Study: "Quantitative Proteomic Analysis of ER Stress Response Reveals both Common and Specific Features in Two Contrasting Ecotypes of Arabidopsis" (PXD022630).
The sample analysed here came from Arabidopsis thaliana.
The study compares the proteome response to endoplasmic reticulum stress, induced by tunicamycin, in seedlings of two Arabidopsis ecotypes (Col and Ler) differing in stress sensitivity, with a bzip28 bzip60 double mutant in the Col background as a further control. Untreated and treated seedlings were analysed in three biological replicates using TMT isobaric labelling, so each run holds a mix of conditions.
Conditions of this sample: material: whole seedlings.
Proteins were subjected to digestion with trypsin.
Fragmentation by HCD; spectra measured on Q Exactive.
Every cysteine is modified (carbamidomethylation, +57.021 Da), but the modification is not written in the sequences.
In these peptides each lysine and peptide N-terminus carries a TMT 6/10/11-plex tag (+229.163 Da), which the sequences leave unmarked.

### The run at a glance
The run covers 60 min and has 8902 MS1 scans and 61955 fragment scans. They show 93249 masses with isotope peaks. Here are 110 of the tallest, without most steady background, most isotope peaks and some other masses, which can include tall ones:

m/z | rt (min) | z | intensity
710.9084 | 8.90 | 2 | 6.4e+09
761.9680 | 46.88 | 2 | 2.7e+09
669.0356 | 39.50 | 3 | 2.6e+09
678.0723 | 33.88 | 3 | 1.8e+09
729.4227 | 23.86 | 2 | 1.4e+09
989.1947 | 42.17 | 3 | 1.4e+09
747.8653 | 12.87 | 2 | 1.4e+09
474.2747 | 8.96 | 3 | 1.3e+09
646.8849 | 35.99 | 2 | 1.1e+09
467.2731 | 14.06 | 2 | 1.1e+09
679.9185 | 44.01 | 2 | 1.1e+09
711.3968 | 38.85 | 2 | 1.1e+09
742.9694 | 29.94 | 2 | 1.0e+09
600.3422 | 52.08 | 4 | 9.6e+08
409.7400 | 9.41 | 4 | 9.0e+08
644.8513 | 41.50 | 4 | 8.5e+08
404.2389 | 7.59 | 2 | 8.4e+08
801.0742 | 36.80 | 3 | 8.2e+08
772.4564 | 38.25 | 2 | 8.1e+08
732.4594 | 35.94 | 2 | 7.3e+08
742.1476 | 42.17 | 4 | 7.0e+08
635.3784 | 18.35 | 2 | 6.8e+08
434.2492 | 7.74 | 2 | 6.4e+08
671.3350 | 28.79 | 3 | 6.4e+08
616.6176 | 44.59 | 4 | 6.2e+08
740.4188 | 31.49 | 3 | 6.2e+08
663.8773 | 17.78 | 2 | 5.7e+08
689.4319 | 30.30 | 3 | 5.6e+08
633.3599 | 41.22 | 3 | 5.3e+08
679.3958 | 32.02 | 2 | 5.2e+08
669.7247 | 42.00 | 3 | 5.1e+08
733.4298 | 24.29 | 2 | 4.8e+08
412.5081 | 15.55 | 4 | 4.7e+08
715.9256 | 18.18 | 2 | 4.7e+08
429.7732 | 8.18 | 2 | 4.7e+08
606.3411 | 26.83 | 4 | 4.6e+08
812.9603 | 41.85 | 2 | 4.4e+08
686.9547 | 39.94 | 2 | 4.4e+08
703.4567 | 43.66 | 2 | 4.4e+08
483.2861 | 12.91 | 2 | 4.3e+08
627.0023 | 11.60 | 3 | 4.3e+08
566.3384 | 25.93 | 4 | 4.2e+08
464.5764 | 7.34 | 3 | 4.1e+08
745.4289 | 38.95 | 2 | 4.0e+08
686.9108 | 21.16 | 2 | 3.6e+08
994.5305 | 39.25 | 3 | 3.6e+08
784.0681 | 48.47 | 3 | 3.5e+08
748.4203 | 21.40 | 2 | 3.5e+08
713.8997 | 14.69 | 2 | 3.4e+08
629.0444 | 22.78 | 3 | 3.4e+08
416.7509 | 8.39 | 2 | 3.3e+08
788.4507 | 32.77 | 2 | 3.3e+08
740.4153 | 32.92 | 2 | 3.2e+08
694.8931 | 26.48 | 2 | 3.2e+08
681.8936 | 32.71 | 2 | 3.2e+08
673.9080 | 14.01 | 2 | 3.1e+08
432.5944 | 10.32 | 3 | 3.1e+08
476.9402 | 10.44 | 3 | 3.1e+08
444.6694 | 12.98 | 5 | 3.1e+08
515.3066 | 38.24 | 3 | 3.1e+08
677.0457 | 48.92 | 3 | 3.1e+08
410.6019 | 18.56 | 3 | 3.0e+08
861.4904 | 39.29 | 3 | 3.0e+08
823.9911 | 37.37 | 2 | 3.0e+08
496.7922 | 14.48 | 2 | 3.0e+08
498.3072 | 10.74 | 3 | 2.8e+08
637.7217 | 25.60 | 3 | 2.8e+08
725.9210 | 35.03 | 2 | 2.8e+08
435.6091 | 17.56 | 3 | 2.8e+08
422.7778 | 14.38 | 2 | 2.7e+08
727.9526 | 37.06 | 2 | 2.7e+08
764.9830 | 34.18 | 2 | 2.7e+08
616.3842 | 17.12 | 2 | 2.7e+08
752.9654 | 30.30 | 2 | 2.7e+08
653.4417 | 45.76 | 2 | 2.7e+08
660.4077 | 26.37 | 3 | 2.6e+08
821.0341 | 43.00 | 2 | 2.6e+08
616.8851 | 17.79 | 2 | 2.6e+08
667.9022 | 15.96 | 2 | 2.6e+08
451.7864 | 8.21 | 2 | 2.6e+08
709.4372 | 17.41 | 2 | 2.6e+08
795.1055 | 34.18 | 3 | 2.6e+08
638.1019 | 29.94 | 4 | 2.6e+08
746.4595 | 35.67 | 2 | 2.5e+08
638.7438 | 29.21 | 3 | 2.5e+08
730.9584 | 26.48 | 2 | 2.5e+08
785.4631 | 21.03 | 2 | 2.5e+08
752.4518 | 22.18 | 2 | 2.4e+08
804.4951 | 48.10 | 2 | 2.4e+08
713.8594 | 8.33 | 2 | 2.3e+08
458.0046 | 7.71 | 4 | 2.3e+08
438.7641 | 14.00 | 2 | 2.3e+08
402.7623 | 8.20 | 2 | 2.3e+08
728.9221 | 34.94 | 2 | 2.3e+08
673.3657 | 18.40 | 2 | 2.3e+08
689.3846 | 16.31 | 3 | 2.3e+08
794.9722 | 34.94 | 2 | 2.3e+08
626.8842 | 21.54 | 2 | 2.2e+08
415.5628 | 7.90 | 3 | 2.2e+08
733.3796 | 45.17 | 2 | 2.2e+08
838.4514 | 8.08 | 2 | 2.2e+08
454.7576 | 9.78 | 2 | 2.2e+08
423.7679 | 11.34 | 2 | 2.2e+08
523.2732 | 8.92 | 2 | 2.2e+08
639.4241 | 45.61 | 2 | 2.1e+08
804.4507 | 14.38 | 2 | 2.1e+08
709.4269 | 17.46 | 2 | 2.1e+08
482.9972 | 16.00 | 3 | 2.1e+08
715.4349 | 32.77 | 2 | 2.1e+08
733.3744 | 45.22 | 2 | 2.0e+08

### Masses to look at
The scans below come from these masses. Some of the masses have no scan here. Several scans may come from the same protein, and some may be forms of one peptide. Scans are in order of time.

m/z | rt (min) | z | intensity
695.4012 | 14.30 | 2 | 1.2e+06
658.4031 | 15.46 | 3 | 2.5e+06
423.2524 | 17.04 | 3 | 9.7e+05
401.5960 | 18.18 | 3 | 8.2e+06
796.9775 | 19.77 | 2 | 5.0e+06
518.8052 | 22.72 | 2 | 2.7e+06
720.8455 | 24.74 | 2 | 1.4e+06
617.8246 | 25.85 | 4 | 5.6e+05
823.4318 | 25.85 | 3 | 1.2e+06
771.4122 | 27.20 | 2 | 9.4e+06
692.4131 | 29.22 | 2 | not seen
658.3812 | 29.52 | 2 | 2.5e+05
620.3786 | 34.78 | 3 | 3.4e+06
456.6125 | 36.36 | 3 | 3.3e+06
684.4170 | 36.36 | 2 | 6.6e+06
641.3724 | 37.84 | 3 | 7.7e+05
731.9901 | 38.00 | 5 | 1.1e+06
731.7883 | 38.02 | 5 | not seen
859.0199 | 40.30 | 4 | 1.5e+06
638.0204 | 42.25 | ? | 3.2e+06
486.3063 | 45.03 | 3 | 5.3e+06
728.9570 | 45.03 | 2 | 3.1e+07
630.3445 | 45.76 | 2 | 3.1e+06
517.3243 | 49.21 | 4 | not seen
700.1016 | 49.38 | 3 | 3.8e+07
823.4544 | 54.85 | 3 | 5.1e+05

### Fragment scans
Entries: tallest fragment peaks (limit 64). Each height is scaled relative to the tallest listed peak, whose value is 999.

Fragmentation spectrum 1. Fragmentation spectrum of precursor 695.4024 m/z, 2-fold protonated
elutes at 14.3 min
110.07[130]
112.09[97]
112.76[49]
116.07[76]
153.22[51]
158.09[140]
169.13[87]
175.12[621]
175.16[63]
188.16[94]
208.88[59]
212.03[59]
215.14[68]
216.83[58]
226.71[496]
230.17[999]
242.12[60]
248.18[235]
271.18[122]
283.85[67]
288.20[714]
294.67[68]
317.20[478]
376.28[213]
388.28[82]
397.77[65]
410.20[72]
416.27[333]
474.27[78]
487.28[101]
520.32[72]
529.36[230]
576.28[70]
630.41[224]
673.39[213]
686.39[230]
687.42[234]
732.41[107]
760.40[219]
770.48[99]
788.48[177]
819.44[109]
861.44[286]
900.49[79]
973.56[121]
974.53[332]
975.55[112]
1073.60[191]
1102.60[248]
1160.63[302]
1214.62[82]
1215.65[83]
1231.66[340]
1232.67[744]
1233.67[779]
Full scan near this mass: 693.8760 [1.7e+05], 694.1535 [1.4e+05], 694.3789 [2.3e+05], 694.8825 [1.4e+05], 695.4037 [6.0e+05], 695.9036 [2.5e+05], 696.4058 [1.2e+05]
Explained peaks: y1 (175.12) | y2 (288.20) | y4 (474.27) | y7 (760.40) | y8 (861.44) | y9 (974.53) | y10 (1073.60) | b1 (317.20) | b2 (416.27) | b3 (529.36) | b4 (630.41) | b5 (687.42) | b6 (788.48) | b8 (973.56) | b9 (1102.60) | y1-NH3 (158.09) | y2-NH3 (271.18) | b6-H2O (770.48) | a2 (388.28) | parent-H2O^2 (686.39) | int. LT (215.14) | immonium R-NH3 (112.09) | intact tag (230.17) | y9 isotope (975.55)
Plausible peptides:
- SVLTGTQGEIR	fairly confident, 90%
Source protein: Peroxidase 12 (PER12, Q96520)

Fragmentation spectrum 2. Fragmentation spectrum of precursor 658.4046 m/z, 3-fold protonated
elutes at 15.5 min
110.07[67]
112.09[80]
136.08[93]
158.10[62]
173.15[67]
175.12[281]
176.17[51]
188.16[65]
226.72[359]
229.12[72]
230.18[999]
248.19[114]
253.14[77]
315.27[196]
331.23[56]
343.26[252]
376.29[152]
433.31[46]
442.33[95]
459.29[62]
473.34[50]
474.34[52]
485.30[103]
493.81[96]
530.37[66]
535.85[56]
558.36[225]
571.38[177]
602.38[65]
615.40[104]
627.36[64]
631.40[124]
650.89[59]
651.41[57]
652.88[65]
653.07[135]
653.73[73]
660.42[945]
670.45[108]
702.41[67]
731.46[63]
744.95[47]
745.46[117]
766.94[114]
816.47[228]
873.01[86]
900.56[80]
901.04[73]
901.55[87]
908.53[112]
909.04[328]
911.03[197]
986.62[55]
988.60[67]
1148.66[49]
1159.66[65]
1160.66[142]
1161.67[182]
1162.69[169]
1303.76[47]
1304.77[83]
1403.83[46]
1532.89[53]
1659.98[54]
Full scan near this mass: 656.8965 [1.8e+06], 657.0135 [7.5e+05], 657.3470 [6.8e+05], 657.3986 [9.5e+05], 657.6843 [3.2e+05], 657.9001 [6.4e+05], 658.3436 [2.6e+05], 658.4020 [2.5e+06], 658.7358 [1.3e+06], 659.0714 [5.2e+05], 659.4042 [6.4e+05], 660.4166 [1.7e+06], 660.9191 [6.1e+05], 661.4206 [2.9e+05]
Explained peaks: y1 (175.12) | y4 (485.30) | y7 (986.62) | y7^2 (493.81) | y10 (1303.76) | b1 (343.26) | b2 (442.33) | b3 (571.38) | b4 (670.45) | b10^2 (744.95) | y1-NH3 (158.10) | a1 (315.27) | immonium R-NH3 (112.09) | intact tag (230.18)
Plausible peptides:
- IVEVTSESGKPVNR	fairly confident, 90%
Source protein: hypothetical protein (AT9943_LOCUS18402, A0A7G2F7C9)

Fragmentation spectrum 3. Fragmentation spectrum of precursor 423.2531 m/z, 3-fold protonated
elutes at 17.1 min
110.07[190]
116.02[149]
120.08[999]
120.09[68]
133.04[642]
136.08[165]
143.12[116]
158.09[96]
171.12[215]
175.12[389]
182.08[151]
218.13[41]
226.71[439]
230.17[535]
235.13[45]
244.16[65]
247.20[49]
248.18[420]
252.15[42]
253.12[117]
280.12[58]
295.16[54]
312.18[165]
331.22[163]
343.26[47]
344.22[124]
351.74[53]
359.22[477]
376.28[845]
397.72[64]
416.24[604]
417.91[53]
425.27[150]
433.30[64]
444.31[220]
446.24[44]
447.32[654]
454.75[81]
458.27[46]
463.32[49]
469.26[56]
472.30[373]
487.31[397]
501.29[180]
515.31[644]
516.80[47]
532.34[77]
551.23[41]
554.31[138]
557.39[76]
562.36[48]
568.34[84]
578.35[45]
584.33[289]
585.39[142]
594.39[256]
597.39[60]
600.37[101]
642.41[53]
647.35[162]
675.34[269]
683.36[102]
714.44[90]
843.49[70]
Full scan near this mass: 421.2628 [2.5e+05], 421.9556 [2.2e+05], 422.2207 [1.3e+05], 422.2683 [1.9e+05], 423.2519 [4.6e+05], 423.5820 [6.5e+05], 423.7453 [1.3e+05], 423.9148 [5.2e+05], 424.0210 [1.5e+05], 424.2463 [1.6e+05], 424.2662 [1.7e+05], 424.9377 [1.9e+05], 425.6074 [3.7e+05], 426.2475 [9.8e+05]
Explained peaks: y1 (175.12) | y2 (312.18) | y3 (425.27) | y4 (554.31) | y5 (683.36) | b1 (359.22) | b2 (472.30) | b3 (585.39) | b4 (714.44) | b5 (843.49) | y1-NH3 (158.09) | y2-NH3 (295.16) | a1 (331.22) | a2 (444.31) | immonium H (110.07) | intact tag (230.17)
Plausible peptides:
- EILEEIHR	confident, 99%
Source protein: hypothetical protein (AXX17_At3g04040, A0A178V8E6)

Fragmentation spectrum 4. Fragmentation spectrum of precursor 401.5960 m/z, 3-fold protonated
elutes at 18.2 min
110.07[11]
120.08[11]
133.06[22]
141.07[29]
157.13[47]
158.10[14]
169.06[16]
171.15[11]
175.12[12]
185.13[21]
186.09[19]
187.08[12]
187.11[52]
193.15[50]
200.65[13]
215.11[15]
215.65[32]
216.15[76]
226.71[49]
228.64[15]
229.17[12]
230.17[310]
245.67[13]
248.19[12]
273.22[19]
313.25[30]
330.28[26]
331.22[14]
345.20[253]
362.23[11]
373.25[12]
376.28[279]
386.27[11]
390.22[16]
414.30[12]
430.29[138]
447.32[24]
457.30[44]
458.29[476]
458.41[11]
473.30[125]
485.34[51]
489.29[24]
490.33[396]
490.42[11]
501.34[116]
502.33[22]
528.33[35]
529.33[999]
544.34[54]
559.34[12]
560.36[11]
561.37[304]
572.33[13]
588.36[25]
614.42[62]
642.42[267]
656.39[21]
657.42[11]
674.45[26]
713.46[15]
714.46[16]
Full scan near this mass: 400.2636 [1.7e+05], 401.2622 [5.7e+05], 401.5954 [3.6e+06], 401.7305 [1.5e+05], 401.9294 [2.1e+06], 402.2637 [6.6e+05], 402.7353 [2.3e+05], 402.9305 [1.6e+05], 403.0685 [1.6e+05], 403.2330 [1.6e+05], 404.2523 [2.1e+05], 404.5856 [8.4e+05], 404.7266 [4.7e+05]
Explained peaks: y1 (376.28) | y2 (490.33) | y2^2 (245.67) | y3 (561.37) | y4 (674.45) | y5^2 (373.25) | b1 (345.20) | b2 (458.29) | b3 (529.33) | b4 (642.42) | b5 (713.46) | y2-NH3 (473.30) | y3-NH3 (544.34) | y4-NH3 (657.42) | a2 (430.29) | a3 (501.34) | a4 (614.42) | int. AN-CO (158.10) | int. IA (185.13) | int. AN (186.09) | intact tag (230.17)
Plausible peptides:
- DIALANK	confident, 99%
Source protein: 1-deoxy-D-xylulose 5-phosphate reductoisomerase, chloroplastic (DXR, Q9XFS9)

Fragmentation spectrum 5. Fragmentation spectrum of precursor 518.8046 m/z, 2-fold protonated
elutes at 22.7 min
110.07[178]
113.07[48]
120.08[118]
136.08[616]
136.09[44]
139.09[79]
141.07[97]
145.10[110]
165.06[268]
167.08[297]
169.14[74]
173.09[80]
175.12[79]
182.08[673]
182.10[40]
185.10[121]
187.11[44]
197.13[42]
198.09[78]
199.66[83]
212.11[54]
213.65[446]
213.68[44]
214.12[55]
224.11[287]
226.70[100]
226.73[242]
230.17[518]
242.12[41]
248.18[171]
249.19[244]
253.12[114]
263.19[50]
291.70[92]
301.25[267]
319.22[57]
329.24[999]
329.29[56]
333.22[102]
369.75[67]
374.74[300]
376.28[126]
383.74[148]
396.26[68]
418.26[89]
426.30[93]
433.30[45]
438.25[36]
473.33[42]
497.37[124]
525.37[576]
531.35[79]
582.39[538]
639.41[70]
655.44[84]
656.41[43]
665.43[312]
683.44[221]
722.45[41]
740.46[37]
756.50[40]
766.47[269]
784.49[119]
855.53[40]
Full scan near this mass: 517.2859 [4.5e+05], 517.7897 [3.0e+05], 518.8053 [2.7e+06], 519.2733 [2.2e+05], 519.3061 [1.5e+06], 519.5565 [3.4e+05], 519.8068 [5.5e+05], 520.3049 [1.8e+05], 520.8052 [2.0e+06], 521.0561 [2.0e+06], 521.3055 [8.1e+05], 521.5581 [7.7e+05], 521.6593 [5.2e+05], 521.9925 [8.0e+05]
Explained peaks: y1 (182.08) | y2 (253.12) | b1 (329.24) | b2 (426.30) | b3 (525.37) | b4 (582.39) | b5 (683.44) | b6 (784.49) | b7 (855.53) | b5-H2O (665.43) | b6-H2O (766.47) | a1 (301.25) | a3 (497.37) | a5 (655.44) | a6 (756.50) | int. TA-CO (145.10) | int. PV-CO (169.14) | int. TA (173.09) | int. PV (197.13) | immonium Y (136.08) | intact tag (230.17)
Plausible peptides:
- VPVGTTAY	confident, 99%
Source protein: Peroxisomal acyl-coenzyme A oxidase 1 (ACX1, O65202)

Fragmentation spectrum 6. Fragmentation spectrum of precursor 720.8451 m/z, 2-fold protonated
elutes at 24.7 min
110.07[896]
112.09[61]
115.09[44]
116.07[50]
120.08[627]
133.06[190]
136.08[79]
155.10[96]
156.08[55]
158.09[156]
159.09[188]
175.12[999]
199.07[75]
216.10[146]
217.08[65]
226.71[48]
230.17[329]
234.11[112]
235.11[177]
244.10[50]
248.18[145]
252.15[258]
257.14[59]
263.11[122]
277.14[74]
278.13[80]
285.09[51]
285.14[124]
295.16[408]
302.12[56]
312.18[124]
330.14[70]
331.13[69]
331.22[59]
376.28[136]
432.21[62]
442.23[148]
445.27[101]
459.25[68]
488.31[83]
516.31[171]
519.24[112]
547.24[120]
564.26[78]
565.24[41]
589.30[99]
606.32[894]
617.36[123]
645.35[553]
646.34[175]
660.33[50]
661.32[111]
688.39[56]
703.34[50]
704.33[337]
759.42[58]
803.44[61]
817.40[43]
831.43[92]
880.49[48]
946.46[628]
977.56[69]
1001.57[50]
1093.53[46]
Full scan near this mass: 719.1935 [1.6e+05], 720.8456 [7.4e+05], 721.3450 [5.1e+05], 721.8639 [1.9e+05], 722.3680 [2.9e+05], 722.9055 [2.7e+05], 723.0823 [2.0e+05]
Explained peaks: y1 (133.06) | y2 (234.11) | b1 (331.22) | b2 (445.27) | b3 (516.31) | b4 (645.35) | b5 (831.43) | b6 (946.46) | b7 (1093.53) | y2-H2O (216.10) | y2-NH3 (217.08) | y3-H2O (330.14) | y3-NH3 (331.13) | a3 (488.31) | a4 (617.36) | a5 (803.44) | immonium F (120.08) | immonium W (159.09) | intact tag (230.17) | b4 isotope (646.34)
Plausible peptides:
- TNAEWDFNTN	confident, 99%
Source protein: Carbamoyl phosphate synthase small chain, chloroplastic (CARA, Q9LVW7)

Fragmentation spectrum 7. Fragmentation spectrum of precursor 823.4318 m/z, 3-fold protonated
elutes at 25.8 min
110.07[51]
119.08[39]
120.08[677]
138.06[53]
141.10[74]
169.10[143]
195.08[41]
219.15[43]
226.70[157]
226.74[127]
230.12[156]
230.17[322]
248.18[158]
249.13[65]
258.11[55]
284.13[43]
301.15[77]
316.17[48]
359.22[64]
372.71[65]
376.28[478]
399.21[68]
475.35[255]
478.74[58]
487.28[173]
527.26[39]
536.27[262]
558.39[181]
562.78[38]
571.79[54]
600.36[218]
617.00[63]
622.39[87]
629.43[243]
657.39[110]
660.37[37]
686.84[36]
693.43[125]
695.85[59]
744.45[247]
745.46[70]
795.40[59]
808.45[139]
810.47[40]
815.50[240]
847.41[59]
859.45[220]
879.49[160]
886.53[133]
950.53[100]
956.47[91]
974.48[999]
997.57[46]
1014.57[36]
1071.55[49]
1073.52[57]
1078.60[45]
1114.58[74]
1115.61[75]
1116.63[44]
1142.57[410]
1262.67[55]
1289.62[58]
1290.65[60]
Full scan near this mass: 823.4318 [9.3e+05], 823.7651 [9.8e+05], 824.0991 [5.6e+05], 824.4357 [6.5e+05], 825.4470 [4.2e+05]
Explained peaks: y1 (376.28) | y2 (475.35) | y3 (622.39) | y4 (693.43) | y5 (808.45) | y6 (879.49) | y7 (950.53) | y8 (1078.60) | b1 (359.22) | b2 (487.28) | b3 (600.36) | b4 (657.39) | b6 (859.45) | b7 (974.48) | b8 (1071.55) | b9 (1142.57) | b10 (1289.62) | y3-CH4SO (558.39) | y4-CH4SO (629.43) | y5-CH4SO (744.45) | y6-CH4SO (815.50) | y7-CH4SO (886.53) | b7-H2O (956.47) | a9 (1114.58) | int. PA-CO (141.10) | int. PA (169.10) | int. TQ (230.12) | int. FT (249.13) | int. AAD (258.11) | int. DPA (284.13) | int. TQA (301.15) | int. PAF (316.17) | immonium F (120.08) | intact tag (230.17) | y5-CH4SO isotope (745.46) | b10 isotope (1290.65)
Plausible peptides:
- EQLGSDDPAFTQAADAM(ox)VK	confident, 99%
Source protein: Probable UDP-arabinopyranose mutase 5 (RGP5, Q9FFD2)

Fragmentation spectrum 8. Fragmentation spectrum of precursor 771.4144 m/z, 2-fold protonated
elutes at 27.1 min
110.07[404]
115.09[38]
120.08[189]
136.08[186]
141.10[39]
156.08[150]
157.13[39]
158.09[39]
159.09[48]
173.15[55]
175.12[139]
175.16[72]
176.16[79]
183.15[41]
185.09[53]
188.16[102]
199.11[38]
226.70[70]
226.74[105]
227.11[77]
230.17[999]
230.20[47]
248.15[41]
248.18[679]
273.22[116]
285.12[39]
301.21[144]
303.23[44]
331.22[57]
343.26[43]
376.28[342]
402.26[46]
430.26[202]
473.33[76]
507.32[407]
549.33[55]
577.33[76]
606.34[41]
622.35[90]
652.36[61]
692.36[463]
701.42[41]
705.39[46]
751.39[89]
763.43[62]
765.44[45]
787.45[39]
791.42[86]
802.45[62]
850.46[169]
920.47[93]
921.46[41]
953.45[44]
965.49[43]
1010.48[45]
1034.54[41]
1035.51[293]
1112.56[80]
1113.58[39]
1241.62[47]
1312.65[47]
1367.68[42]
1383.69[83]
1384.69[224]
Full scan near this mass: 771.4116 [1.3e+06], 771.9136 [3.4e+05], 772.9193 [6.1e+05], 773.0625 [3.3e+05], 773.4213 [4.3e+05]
Explained peaks: y1 (376.28) | y2 (507.32) | y3 (622.35) | y4 (751.39) | y5 (850.46) | y6 (965.49) | y7 (1112.56) | y8 (1241.62) | b1 (301.21) | b2 (430.26) | b3 (577.33) | b4 (692.36) | b5 (791.42) | b6 (920.47) | b7 (1035.51) | a1 (273.22) | a2 (402.26) | a3 (549.33) | a5 (763.43) | immonium F (120.08) | intact tag (230.17) | b6 isotope (921.46) | y7 isotope (1113.58)
Plausible peptides:
- AEFDVEDMK	confident, 99%
Source protein: Peroxisomal acyl-coenzyme A oxidase 1 (ACX1, O65202)

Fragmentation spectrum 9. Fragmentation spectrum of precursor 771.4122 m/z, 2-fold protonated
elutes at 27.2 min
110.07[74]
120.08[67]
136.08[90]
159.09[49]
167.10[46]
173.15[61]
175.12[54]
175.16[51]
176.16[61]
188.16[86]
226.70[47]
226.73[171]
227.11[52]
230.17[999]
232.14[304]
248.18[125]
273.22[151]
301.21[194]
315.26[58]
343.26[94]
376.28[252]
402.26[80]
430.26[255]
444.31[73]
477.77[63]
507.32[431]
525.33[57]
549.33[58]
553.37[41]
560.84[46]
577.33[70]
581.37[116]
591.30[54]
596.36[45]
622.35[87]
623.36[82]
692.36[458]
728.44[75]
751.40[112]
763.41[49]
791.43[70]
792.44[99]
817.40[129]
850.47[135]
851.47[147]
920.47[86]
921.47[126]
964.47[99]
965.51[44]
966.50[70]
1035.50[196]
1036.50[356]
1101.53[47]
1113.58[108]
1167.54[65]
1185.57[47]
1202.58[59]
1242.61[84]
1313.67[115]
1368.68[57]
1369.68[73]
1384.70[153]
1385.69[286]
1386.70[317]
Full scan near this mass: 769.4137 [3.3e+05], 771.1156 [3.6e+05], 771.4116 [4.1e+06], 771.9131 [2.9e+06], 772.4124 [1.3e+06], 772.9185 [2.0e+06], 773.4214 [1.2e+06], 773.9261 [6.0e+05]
Same precursor as scan 8 and at about the same time. Shared peaks include scan 8's b6, b7, y1, y2, y3, y4, y5 and y6.
Explained peaks: y1 (376.28) | y2 (507.32) | y3 (622.35) | y4 (751.40) | y5 (850.47) | y6 (965.51) | b1 (301.21) | b2 (430.26) | b3 (577.33) | b4 (692.36) | b5 (791.43) | b6 (920.47) | b7 (1035.50) | a1 (273.22) | a2 (402.26) | a3 (549.33) | immonium F (120.08) | intact tag (230.17) | y5 isotope (851.47)
Plausible peptides:
- AEFDVEDMK	confident, 99%
Source protein: Peroxisomal acyl-coenzyme A oxidase 1 (ACX1, O65202)

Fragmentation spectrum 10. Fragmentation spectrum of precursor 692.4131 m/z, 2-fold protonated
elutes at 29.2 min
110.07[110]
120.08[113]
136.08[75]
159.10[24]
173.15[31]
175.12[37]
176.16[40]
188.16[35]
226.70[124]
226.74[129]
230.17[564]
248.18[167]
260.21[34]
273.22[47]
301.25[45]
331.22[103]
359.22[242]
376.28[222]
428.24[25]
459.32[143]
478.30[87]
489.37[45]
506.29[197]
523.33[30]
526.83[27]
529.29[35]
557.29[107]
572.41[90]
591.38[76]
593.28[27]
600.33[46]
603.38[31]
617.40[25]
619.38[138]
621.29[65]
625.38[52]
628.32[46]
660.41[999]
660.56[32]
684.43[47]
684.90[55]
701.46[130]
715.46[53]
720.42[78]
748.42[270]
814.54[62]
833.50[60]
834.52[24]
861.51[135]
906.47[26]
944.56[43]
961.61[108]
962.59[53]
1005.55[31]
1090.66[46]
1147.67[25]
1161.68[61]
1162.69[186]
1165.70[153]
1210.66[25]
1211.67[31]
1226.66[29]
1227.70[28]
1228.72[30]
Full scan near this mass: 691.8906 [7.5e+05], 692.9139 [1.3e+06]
Explained peaks: y1 (376.28) | y2 (523.33) | b1 (359.22) | b2 (506.29) | b3 (619.38) | b4 (748.42) | b5 (861.51) | y2-CH4SO (459.32) | y3-CH4SO (572.41) | y4-CH4SO (701.46) | y5-CH4SO (814.54) | y6-CH4SO (961.61) | b6-CH4SO (944.56) | a1 (331.22) | a2 (478.30) | a3 (591.38) | a4 (720.42) | a5 (833.50) | parent-CH4SO^2 (660.41) | immonium F (120.08) | intact tag (230.17) | a5 isotope (834.52)
Plausible peptides:
- EFIELM(ox)K	confident, 99%
Source protein: Carbamoyl phosphate synthase small chain, chloroplastic (CARA, Q9LVW7)

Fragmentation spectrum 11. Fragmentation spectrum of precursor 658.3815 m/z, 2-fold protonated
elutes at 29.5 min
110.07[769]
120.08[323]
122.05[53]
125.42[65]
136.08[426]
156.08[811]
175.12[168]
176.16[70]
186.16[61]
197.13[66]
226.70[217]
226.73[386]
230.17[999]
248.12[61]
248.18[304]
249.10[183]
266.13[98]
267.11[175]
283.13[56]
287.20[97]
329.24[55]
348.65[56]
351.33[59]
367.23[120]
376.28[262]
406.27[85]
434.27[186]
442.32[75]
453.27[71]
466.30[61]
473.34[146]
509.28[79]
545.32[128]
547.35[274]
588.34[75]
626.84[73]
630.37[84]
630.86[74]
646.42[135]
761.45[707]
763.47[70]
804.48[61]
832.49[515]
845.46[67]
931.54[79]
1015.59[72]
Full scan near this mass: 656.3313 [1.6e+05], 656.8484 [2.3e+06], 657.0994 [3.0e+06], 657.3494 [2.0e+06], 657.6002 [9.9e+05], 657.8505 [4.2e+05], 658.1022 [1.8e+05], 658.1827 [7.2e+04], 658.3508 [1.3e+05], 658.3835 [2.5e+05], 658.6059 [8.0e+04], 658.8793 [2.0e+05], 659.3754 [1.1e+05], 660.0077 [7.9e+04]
Explained peaks: y1 (156.08) | b1 (287.20) | b2 (434.27) | b3 (547.35) | b4 (646.42) | b5 (761.45) | b6 (832.49) | y2-H2O (266.13) | y2-NH3 (267.11) | a2 (406.27) | a6 (804.48) | immonium H (110.07) | immonium F (120.08) | intact tag (230.17)
Plausible peptides:
- GFLVDAVTQH	fairly confident, 90%
Source protein: Probable UDP-arabinopyranose mutase 5 (RGP5, Q9FFD2)

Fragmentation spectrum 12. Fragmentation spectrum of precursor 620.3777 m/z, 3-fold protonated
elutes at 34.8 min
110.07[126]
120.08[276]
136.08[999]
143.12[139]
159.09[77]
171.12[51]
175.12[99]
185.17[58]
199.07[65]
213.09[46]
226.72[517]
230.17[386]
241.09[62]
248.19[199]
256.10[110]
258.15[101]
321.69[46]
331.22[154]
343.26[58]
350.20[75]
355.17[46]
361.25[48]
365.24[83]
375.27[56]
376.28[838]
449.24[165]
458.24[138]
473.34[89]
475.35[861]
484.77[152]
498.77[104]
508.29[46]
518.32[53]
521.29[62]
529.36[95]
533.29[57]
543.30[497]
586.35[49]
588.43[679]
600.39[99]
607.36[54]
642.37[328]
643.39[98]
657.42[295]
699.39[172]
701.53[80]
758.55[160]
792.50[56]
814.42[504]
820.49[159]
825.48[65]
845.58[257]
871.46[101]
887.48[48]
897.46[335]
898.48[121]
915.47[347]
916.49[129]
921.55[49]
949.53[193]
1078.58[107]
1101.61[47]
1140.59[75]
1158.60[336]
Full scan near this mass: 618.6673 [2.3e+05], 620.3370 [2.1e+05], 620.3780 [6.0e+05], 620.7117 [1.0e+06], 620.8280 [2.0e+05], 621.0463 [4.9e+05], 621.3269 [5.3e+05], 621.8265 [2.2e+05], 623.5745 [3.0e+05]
Explained peaks: y1 (376.28) | y2 (475.35) | y3 (588.43) | y4 (701.53) | y5 (758.55) | y6 (845.58) | b1 (331.22) | b3 (543.30) | b4 (642.37) | b5 (699.39) | b6 (814.42) | b7 (915.47) | b10 (1158.60) | b7-H2O (897.46) | b10-H2O (1140.59) | a7 (887.48) | int. GI-CO (143.12) | int. GI (171.12) | int. PD (213.09) | int. SGI (258.15) | intact tag (230.17) | b4 isotope (643.39) | b7-H2O isotope (898.48) | b7 isotope (916.49)
Plausible peptides:
- TPDVGDTVSGILVK	confident, 99%
Source protein: Cleavage and polyadenylation specificity factor subunit 3-I (CPSF73-I, Q9C952)

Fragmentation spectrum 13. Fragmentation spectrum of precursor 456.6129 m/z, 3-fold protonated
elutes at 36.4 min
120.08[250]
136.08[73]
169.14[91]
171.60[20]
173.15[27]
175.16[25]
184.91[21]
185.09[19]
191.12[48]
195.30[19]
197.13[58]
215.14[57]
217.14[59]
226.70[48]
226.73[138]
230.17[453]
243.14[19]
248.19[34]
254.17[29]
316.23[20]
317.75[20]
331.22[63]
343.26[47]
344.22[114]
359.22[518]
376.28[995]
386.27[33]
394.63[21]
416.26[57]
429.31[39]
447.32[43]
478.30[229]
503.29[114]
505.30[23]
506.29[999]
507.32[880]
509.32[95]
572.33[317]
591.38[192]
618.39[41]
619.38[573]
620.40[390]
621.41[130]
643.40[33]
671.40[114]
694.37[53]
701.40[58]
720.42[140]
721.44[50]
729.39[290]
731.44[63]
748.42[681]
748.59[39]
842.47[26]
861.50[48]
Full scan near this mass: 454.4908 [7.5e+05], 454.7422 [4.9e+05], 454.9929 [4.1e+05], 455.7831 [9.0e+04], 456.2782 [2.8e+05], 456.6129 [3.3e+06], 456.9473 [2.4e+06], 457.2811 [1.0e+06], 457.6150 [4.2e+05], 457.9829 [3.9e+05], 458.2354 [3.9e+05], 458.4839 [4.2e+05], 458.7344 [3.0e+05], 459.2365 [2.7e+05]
Relative to scan 10, the neutral mass is about 15.99 Da lighter. The peaks in common include scan 10's b1, b2, b3, b4, b5 and y1. Moved by the same mass: scan 10's y2 to 507.32.
Explained peaks: y1 (376.28) | y2 (507.32) | y2^2 (254.17) | b1 (359.22) | b2 (506.29) | b3 (619.38) | b4 (748.42) | b5 (861.50) | y4-H2O (731.44) | a1 (331.22) | a2 (478.30) | a3 (591.38) | a4 (720.42) | int. IE-CO (215.14) | int. IE (243.14) | int. FIEL (503.29) | immonium F (120.08) | intact tag (230.17) | a4 isotope (721.44)
Plausible peptides:
- EFIELMK	confident, 99%
Source protein: Carbamoyl phosphate synthase small chain, chloroplastic (CARA, Q9LVW7)

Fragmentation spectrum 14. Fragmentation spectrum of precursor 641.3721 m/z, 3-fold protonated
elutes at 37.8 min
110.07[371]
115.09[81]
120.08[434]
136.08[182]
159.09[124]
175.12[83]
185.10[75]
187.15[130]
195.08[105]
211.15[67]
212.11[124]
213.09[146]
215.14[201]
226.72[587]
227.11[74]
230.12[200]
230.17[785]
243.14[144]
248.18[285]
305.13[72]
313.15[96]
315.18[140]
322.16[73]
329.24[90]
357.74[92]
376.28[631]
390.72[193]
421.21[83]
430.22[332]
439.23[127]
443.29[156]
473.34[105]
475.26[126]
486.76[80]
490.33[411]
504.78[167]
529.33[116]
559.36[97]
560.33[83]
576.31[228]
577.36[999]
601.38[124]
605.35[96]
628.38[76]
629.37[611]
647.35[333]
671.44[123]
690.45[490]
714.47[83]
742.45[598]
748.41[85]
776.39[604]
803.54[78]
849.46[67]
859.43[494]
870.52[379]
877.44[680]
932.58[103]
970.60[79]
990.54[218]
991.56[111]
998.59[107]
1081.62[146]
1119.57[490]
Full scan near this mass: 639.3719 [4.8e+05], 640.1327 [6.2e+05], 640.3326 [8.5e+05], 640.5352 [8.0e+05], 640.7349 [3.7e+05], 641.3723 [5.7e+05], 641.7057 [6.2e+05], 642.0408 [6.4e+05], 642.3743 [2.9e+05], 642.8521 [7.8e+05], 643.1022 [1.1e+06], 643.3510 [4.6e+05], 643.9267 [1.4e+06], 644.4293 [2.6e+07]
Explained peaks: y1 (376.28) | y2 (490.33) | y3 (577.36) | y4 (690.45) | y5 (803.54) | y6 (932.58) | b2 (475.26) | b3 (576.31) | b4 (647.35) | b5 (776.39) | b6 (877.44) | b7 (990.54) | b8 (1119.57) | y3-H2O (559.36) | y3-NH3 (560.33) | b6-H2O (859.43) | a5 (748.41) | int. TL-CO (187.15) | int. TL (215.14) | int. LE (243.14) | int. LSN (315.18) | intact tag (230.17) | b7 isotope (991.56)
Plausible peptides:
- NMTAETLEILSNK	confident, 99%
Source protein: Alpha-galactosidase 3 (AGAL3, Q8VXZ7)

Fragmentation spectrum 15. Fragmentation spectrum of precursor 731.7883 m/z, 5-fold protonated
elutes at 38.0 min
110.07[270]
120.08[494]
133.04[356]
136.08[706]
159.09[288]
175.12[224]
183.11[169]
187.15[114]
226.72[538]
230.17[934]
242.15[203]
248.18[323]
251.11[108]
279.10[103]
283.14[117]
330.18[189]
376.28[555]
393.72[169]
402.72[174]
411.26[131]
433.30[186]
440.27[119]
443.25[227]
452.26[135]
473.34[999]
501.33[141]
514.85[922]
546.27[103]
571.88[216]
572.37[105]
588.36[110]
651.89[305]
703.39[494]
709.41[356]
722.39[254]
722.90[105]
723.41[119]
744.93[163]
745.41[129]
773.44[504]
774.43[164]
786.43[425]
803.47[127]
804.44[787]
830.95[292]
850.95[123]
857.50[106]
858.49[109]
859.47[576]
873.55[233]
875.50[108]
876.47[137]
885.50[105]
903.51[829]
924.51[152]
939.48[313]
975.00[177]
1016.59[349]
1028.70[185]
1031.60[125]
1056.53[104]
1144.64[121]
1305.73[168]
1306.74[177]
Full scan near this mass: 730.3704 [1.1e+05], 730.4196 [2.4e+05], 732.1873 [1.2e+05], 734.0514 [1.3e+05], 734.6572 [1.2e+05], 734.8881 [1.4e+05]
Explained peaks: y1 (376.28) | y2 (473.34) | y5 (1028.70) | y5^2 (514.85) | y6^2 (571.88) | y7^2 (651.89) | y8^2 (709.41) | y9^2 (744.93) | y10^2 (773.44) | b3 (501.33) | b5 (703.39) | b6 (804.44) | b7 (903.51) | b8 (1016.59) | b6-H2O (786.43) | b7-H2O (885.50) | int. LQ (242.15) | int. DY-CO (251.11) | int. DY (279.10) | immonium C(cam) (133.04) | immonium Y (136.08) | intact tag (230.17) | y6^2 isotope (572.37)
Plausible peptides:
- TGLSDTVLQATLDYACGNGADCNPTKPK	confident, 99%
Source protein: PLASMODESMATA CALLOSE-BINDING PROTEIN 1 (PDCB1, Q9FNQ2)

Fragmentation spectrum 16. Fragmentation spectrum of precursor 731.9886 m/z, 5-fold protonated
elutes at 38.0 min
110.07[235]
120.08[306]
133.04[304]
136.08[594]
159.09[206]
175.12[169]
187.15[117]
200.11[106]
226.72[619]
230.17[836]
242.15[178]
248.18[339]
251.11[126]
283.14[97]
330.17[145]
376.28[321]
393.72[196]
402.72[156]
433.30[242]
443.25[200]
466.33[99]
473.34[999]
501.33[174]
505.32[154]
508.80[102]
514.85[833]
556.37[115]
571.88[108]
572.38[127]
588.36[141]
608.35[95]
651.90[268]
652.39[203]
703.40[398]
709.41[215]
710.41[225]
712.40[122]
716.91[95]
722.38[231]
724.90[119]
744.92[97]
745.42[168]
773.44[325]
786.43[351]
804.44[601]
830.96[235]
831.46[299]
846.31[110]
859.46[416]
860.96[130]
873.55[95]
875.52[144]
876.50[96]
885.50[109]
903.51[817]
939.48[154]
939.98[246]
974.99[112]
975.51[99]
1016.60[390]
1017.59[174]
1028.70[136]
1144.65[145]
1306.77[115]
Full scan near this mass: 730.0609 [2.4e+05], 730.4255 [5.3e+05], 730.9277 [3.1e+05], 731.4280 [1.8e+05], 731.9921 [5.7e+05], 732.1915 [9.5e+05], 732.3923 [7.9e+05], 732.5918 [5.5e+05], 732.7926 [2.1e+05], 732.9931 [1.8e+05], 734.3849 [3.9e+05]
Compared with scan 15, this peptide measures about 1.00 Da heavier. Recurring here: scan 15's y2, y5, y5^2, y6^2, y7^2, y8^2, y9^2 and y10^2.
Explained peaks: y1 (376.28) | y2 (473.34) | y4^2 (466.33) | y5 (1028.70) | y5^2 (514.85) | y6^2 (571.88) | y7^2 (651.90) | y8^2 (709.41) | y9^2 (744.92) | y10^2 (773.44) | y11^2 (830.96) | y12^2 (859.46) | y13^2 (939.48) | y14^2 (974.99) | b3 (501.33) | b4 (588.36) | b5 (703.40) | b6 (804.44) | b7 (903.51) | b8 (1016.60) | b9 (1144.65) | b6-H2O (786.43) | b7-H2O (885.50) | a7 (875.52) | int. QA (200.11) | int. LQ (242.15) | int. TLD (330.17) | int. PTK (556.37) | immonium C(cam) (133.04) | immonium Y (136.08) | intact tag (230.17) | y6^2 isotope (572.38) | y7^2 isotope (652.39) | y9^2 isotope (745.42) | y11^2 isotope (831.46) | y13^2 isotope (939.98) | b8 isotope (1017.59)
Plausible peptides:
- TGLSDTVLQATLDYACGN(deam)GADCNPTKPK	fairly confident, 95%
Source protein: PLASMODESMATA CALLOSE-BINDING PROTEIN 1 (PDCB1, Q9FNQ2)

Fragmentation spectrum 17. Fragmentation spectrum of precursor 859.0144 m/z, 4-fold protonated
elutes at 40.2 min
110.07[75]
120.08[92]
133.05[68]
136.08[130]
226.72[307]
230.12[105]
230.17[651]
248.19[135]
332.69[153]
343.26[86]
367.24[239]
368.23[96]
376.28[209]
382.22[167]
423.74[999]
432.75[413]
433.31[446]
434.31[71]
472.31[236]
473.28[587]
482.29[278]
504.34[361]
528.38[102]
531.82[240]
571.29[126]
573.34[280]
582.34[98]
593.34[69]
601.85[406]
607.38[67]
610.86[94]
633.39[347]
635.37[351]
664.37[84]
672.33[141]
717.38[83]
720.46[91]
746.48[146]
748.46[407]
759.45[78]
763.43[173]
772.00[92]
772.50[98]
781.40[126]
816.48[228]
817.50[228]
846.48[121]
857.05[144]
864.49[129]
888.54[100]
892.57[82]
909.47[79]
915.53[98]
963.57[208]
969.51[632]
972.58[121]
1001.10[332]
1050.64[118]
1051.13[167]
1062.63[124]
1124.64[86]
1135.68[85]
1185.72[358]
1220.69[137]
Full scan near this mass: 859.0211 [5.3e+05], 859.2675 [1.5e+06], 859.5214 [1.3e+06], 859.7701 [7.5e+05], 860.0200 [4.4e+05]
Explained peaks: y1 (376.28) | y2 (433.31) | y3 (504.34) | y4 (633.39) | y5 (746.48) | y6 (817.50) | y7 (888.54) | y10 (1185.72) | y11^2 (772.00) | y13^2 (857.05) | y14^2 (892.57) | y15^2 (972.58) | y16^2 (1001.10) | y17^2 (1050.64) | y19^2 (1135.68) | b1 (367.24) | b3 (593.34) | b4 (664.37) | b4^2 (332.69) | b5 (763.43) | b5^2 (382.22) | b6 (864.49) | b6^2 (432.75) | b7 (963.57) | b7^2 (482.29) | b8 (1062.63) | b8^2 (531.82) | b9^2 (582.34) | b10 (1220.69) | b10^2 (610.86) | b6-H2O (846.48) | b6-H2O^2 (423.74) | b7-H2O^2 (473.28) | b9-H2O^2 (573.34) | b10-H2O^2 (601.85) | int. GLK (528.38) | immonium H (110.07) | immonium C(cam) (133.05) | intact tag (230.17) | y2 isotope (434.31) | y11^2 isotope (772.50) | y17^2 isotope (1051.13)
Plausible peptides:
- HPEAVTVVTGIVGCAGLKPTVAAIEAGK	confident, 99%
Source protein: 1-deoxy-D-xylulose 5-phosphate reductoisomerase, chloroplastic (DXR, Q9XFS9)

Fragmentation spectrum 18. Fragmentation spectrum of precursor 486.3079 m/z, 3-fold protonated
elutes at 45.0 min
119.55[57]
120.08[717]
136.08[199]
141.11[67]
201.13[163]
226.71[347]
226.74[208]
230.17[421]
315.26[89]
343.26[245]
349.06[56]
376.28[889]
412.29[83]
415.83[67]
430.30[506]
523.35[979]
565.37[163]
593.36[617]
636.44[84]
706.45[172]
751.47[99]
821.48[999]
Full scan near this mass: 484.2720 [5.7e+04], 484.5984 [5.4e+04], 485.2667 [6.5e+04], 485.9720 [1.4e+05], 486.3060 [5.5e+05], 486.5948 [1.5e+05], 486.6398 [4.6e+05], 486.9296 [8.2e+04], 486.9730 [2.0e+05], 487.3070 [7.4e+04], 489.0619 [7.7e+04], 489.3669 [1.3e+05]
Explained peaks: y1 (376.28) | y2 (523.35) | y3 (636.44) | y4 (751.47) | b1 (343.26) | b2 (430.30) | b3 (593.36) | b4 (706.45) | b5 (821.48) | b2-H2O (412.29) | a1 (315.26) | a3 (565.37) | immonium F (120.08) | immonium Y (136.08) | intact tag (230.17)
Plausible peptides:
- ISYLDIFK	confident, 99%
Source protein: 1-deoxy-D-xylulose 5-phosphate reductoisomerase, chloroplastic (DXR, Q9XFS9)

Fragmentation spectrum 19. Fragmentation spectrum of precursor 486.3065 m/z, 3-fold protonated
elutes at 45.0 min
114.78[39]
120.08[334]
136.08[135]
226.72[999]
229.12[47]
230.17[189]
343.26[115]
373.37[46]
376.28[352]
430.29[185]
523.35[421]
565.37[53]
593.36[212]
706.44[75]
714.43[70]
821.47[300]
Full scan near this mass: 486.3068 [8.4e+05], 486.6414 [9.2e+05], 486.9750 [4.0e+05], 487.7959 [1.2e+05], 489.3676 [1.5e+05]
The same precursor as scan 18 and at about the same time. Shared peaks include scan 18's b1, b2, b3, b4, b5, y1 and y2.
Explained peaks: y1 (376.28) | y2 (523.35) | b1 (343.26) | b2 (430.29) | b3 (593.36) | b4 (706.44) | b5 (821.47) | int. LD (229.12) | immonium F (120.08) | immonium Y (136.08) | intact tag (230.17)
Plausible peptides:
- ISYLDIFK	confident, 99%
Source protein: 1-deoxy-D-xylulose 5-phosphate reductoisomerase, chloroplastic (DXR, Q9XFS9)

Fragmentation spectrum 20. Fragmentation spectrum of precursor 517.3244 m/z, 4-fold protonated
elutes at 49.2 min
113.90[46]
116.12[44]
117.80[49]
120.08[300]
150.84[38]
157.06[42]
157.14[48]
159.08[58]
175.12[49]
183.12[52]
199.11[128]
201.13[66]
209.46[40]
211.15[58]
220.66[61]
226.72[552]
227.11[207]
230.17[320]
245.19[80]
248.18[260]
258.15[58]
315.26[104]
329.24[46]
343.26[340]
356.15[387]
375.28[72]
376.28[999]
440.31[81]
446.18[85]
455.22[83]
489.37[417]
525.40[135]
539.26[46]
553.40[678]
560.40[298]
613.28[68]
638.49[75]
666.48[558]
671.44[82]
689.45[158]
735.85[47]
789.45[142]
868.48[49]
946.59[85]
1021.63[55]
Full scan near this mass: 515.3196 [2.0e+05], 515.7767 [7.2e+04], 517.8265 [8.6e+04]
Explained peaks: y1 (376.28) | y2 (489.37) | y2^2 (245.19) | y3 (560.40) | y4 (689.45) | y7 (946.59) | b1 (343.26) | b2 (440.31) | b3 (553.40) | b4 (666.48) | b7 (1021.63) | y4-H2O (671.44) | a1 (315.26) | a3 (525.40) | a4 (638.49) | int. TG (159.08) | int. VT-H2O (183.12) | int. PE-CO (199.11) | int. VT (201.13) | int. PL (211.15) | int. PE (227.11) | int. VTG (258.15) | int. PEE (356.15) | int. PEEV (455.22) | int. PEEVTG (613.28) | intact tag (230.17)
Plausible peptides:
- LPLLPEEVTGVEALK	confident, 99%
Source protein: ATPase GET3A (GET3A, Q949M9)

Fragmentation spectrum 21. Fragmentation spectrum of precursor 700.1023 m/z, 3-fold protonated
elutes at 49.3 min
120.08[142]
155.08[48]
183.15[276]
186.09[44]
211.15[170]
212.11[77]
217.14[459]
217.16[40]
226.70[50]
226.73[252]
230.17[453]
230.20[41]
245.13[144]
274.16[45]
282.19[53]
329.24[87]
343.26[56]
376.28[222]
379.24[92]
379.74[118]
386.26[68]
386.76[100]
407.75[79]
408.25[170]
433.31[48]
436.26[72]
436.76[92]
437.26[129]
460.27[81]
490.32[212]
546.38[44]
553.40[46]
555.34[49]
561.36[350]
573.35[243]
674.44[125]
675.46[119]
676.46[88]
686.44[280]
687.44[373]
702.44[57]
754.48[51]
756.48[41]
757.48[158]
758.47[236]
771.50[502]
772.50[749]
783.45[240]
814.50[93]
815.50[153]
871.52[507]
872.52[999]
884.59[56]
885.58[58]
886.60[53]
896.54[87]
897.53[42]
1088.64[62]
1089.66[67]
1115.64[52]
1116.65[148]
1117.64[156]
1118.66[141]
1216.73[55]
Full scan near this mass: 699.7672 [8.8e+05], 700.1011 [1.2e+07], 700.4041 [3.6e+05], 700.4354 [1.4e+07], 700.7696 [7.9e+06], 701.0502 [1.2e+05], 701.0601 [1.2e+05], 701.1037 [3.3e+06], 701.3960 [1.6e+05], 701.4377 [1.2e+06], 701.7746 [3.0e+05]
Explained peaks: y1 (376.28) | y2 (490.32) | y3 (561.36) | y4 (674.44) | y5 (771.50) | y5^2 (386.26) | y6 (884.59) | b2 (460.27) | b3 (573.35) | b4 (686.44) | b5 (757.48) | b6 (814.50) | b7 (871.52) | b9 (1115.64) | y5-NH3 (754.48) | b3-H2O (555.34) | int. AGG (186.09) | int. GGP (212.11) | int. PLA (282.19) | immonium F (120.08) | intact tag (230.17) | y6 isotope (885.58)
Plausible peptides:
- ETLIAGGPFVLPLANK	confident, 99%
Source protein: 1-deoxy-D-xylulose 5-phosphate reductoisomerase, chloroplastic (DXR, Q9XFS9)

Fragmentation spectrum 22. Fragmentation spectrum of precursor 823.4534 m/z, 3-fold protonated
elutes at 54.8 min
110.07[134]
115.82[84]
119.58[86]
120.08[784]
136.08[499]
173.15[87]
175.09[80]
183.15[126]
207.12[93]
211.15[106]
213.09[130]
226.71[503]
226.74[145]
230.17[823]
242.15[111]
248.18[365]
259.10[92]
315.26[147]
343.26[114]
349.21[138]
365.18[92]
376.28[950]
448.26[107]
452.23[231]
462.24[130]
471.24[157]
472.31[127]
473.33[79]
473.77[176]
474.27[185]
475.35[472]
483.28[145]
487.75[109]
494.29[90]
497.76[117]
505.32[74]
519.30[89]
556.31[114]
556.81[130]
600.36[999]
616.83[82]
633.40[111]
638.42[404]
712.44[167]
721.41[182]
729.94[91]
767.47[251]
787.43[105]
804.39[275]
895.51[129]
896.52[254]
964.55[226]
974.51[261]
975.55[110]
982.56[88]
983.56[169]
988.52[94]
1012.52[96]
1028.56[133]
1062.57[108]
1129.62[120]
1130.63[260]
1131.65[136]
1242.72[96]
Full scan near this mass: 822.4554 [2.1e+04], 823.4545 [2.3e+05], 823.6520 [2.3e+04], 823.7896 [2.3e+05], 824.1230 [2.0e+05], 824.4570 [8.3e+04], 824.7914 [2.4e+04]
Explained peaks: y1 (376.28) | y2 (475.35) | y3 (638.42) | y4 (767.47) | y5 (896.52) | y11^2 (787.43) | b1 (343.26) | b2 (472.31) | b3 (600.36) | b6 (895.51) | b7 (982.56) | b8 (1129.62) | b9 (1242.72) | b7-H2O (964.55) | a1 (315.26) | int. LQ (242.15) | int. EE (259.10) | immonium F (120.08) | immonium Y (136.08) | intact tag (230.17)
Plausible peptides:
- IEQPPTSFLQAMEEYVK	confident, 99%
Source protein: Putative clathrin assembly protein At5g35200 (At5g35200, Q9LHS0)

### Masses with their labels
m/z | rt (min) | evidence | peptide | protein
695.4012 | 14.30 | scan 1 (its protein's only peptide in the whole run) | SVLTGTQGEIR | PER12 (rests on one peptide)
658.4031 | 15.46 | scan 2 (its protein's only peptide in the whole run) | IVEVTSESGKPVNR | hypothetical protein (A0A7G2F7C9) (rests on one peptide)
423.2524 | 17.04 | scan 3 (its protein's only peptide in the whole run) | EILEEIHR | hypothetical protein (A0A178V8E6) (rests on one peptide)
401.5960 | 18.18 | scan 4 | DIALANK | DXR
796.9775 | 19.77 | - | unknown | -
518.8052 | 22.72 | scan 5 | VPVGTTAY | ACX1
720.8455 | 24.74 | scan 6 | TNAEWDFNTN | CARA
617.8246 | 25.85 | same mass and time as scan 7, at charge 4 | EQLGSDDPAFTQAADAM(ox)VK | RGP5
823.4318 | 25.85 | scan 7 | EQLGSDDPAFTQAADAM(ox)VK | RGP5
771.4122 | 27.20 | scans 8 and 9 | AEFDVEDMK | ACX1
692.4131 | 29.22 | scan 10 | EFIELM(ox)K | CARA
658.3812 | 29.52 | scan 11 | GFLVDAVTQH | RGP5
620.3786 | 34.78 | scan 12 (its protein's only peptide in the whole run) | TPDVGDTVSGILVK | CPSF73-I (rests on one peptide)
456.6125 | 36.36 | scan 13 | EFIELMK | CARA
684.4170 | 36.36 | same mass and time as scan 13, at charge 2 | EFIELMK | CARA
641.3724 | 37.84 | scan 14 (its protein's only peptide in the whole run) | NMTAETLEILSNK | AGAL3 (rests on one peptide)
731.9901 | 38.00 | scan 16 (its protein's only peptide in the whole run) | TGLSDTVLQATLDYACGN(deam)GADCNPTKPK | PDCB1 (rests on one peptide)
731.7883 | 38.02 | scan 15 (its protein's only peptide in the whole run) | TGLSDTVLQATLDYACGNGADCNPTKPK | PDCB1 (rests on one peptide)
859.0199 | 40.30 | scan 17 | HPEAVTVVTGIVGCAGLKPTVAAIEAGK | DXR
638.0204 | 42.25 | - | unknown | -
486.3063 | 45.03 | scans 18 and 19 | ISYLDIFK | DXR
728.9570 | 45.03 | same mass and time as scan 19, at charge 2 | ISYLDIFK | DXR
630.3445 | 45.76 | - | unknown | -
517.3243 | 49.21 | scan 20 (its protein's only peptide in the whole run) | LPLLPEEVTGVEALK | GET3A (rests on one peptide)
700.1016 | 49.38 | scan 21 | ETLIAGGPFVLPLANK | DXR
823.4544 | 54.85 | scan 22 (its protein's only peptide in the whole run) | IEQPPTSFLQAMEEYVK | At5g35200 (rests on one peptide)

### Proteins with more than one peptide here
- Scans 4, 17, 18, 19 and 21: 4 peptides of 1-deoxy-D-xylulose 5-phosphate reductoisomerase, chloroplastic (DXR, Q9XFS9). These scans cover residues 170-220 and 423-430 of its 477 residues.
- Scans 5, 8 and 9: 2 peptides of Peroxisomal acyl-coenzyme A oxidase 1 (ACX1, O65202). These scans cover residues 14-22 and 450-457 of its 664 residues.
- Scans 6, 10 and 13: 2 peptides of Carbamoyl phosphate synthase small chain, chloroplastic (CARA, Q9LVW7). These scans cover residues 226-235 and 418-424 of its 430 residues.
- Scans 7 and 11: 2 peptides of Probable UDP-arabinopyranose mutase 5 (RGP5, Q9FFD2). These scans cover residues 111-120 and 318-336 of its 348 residues.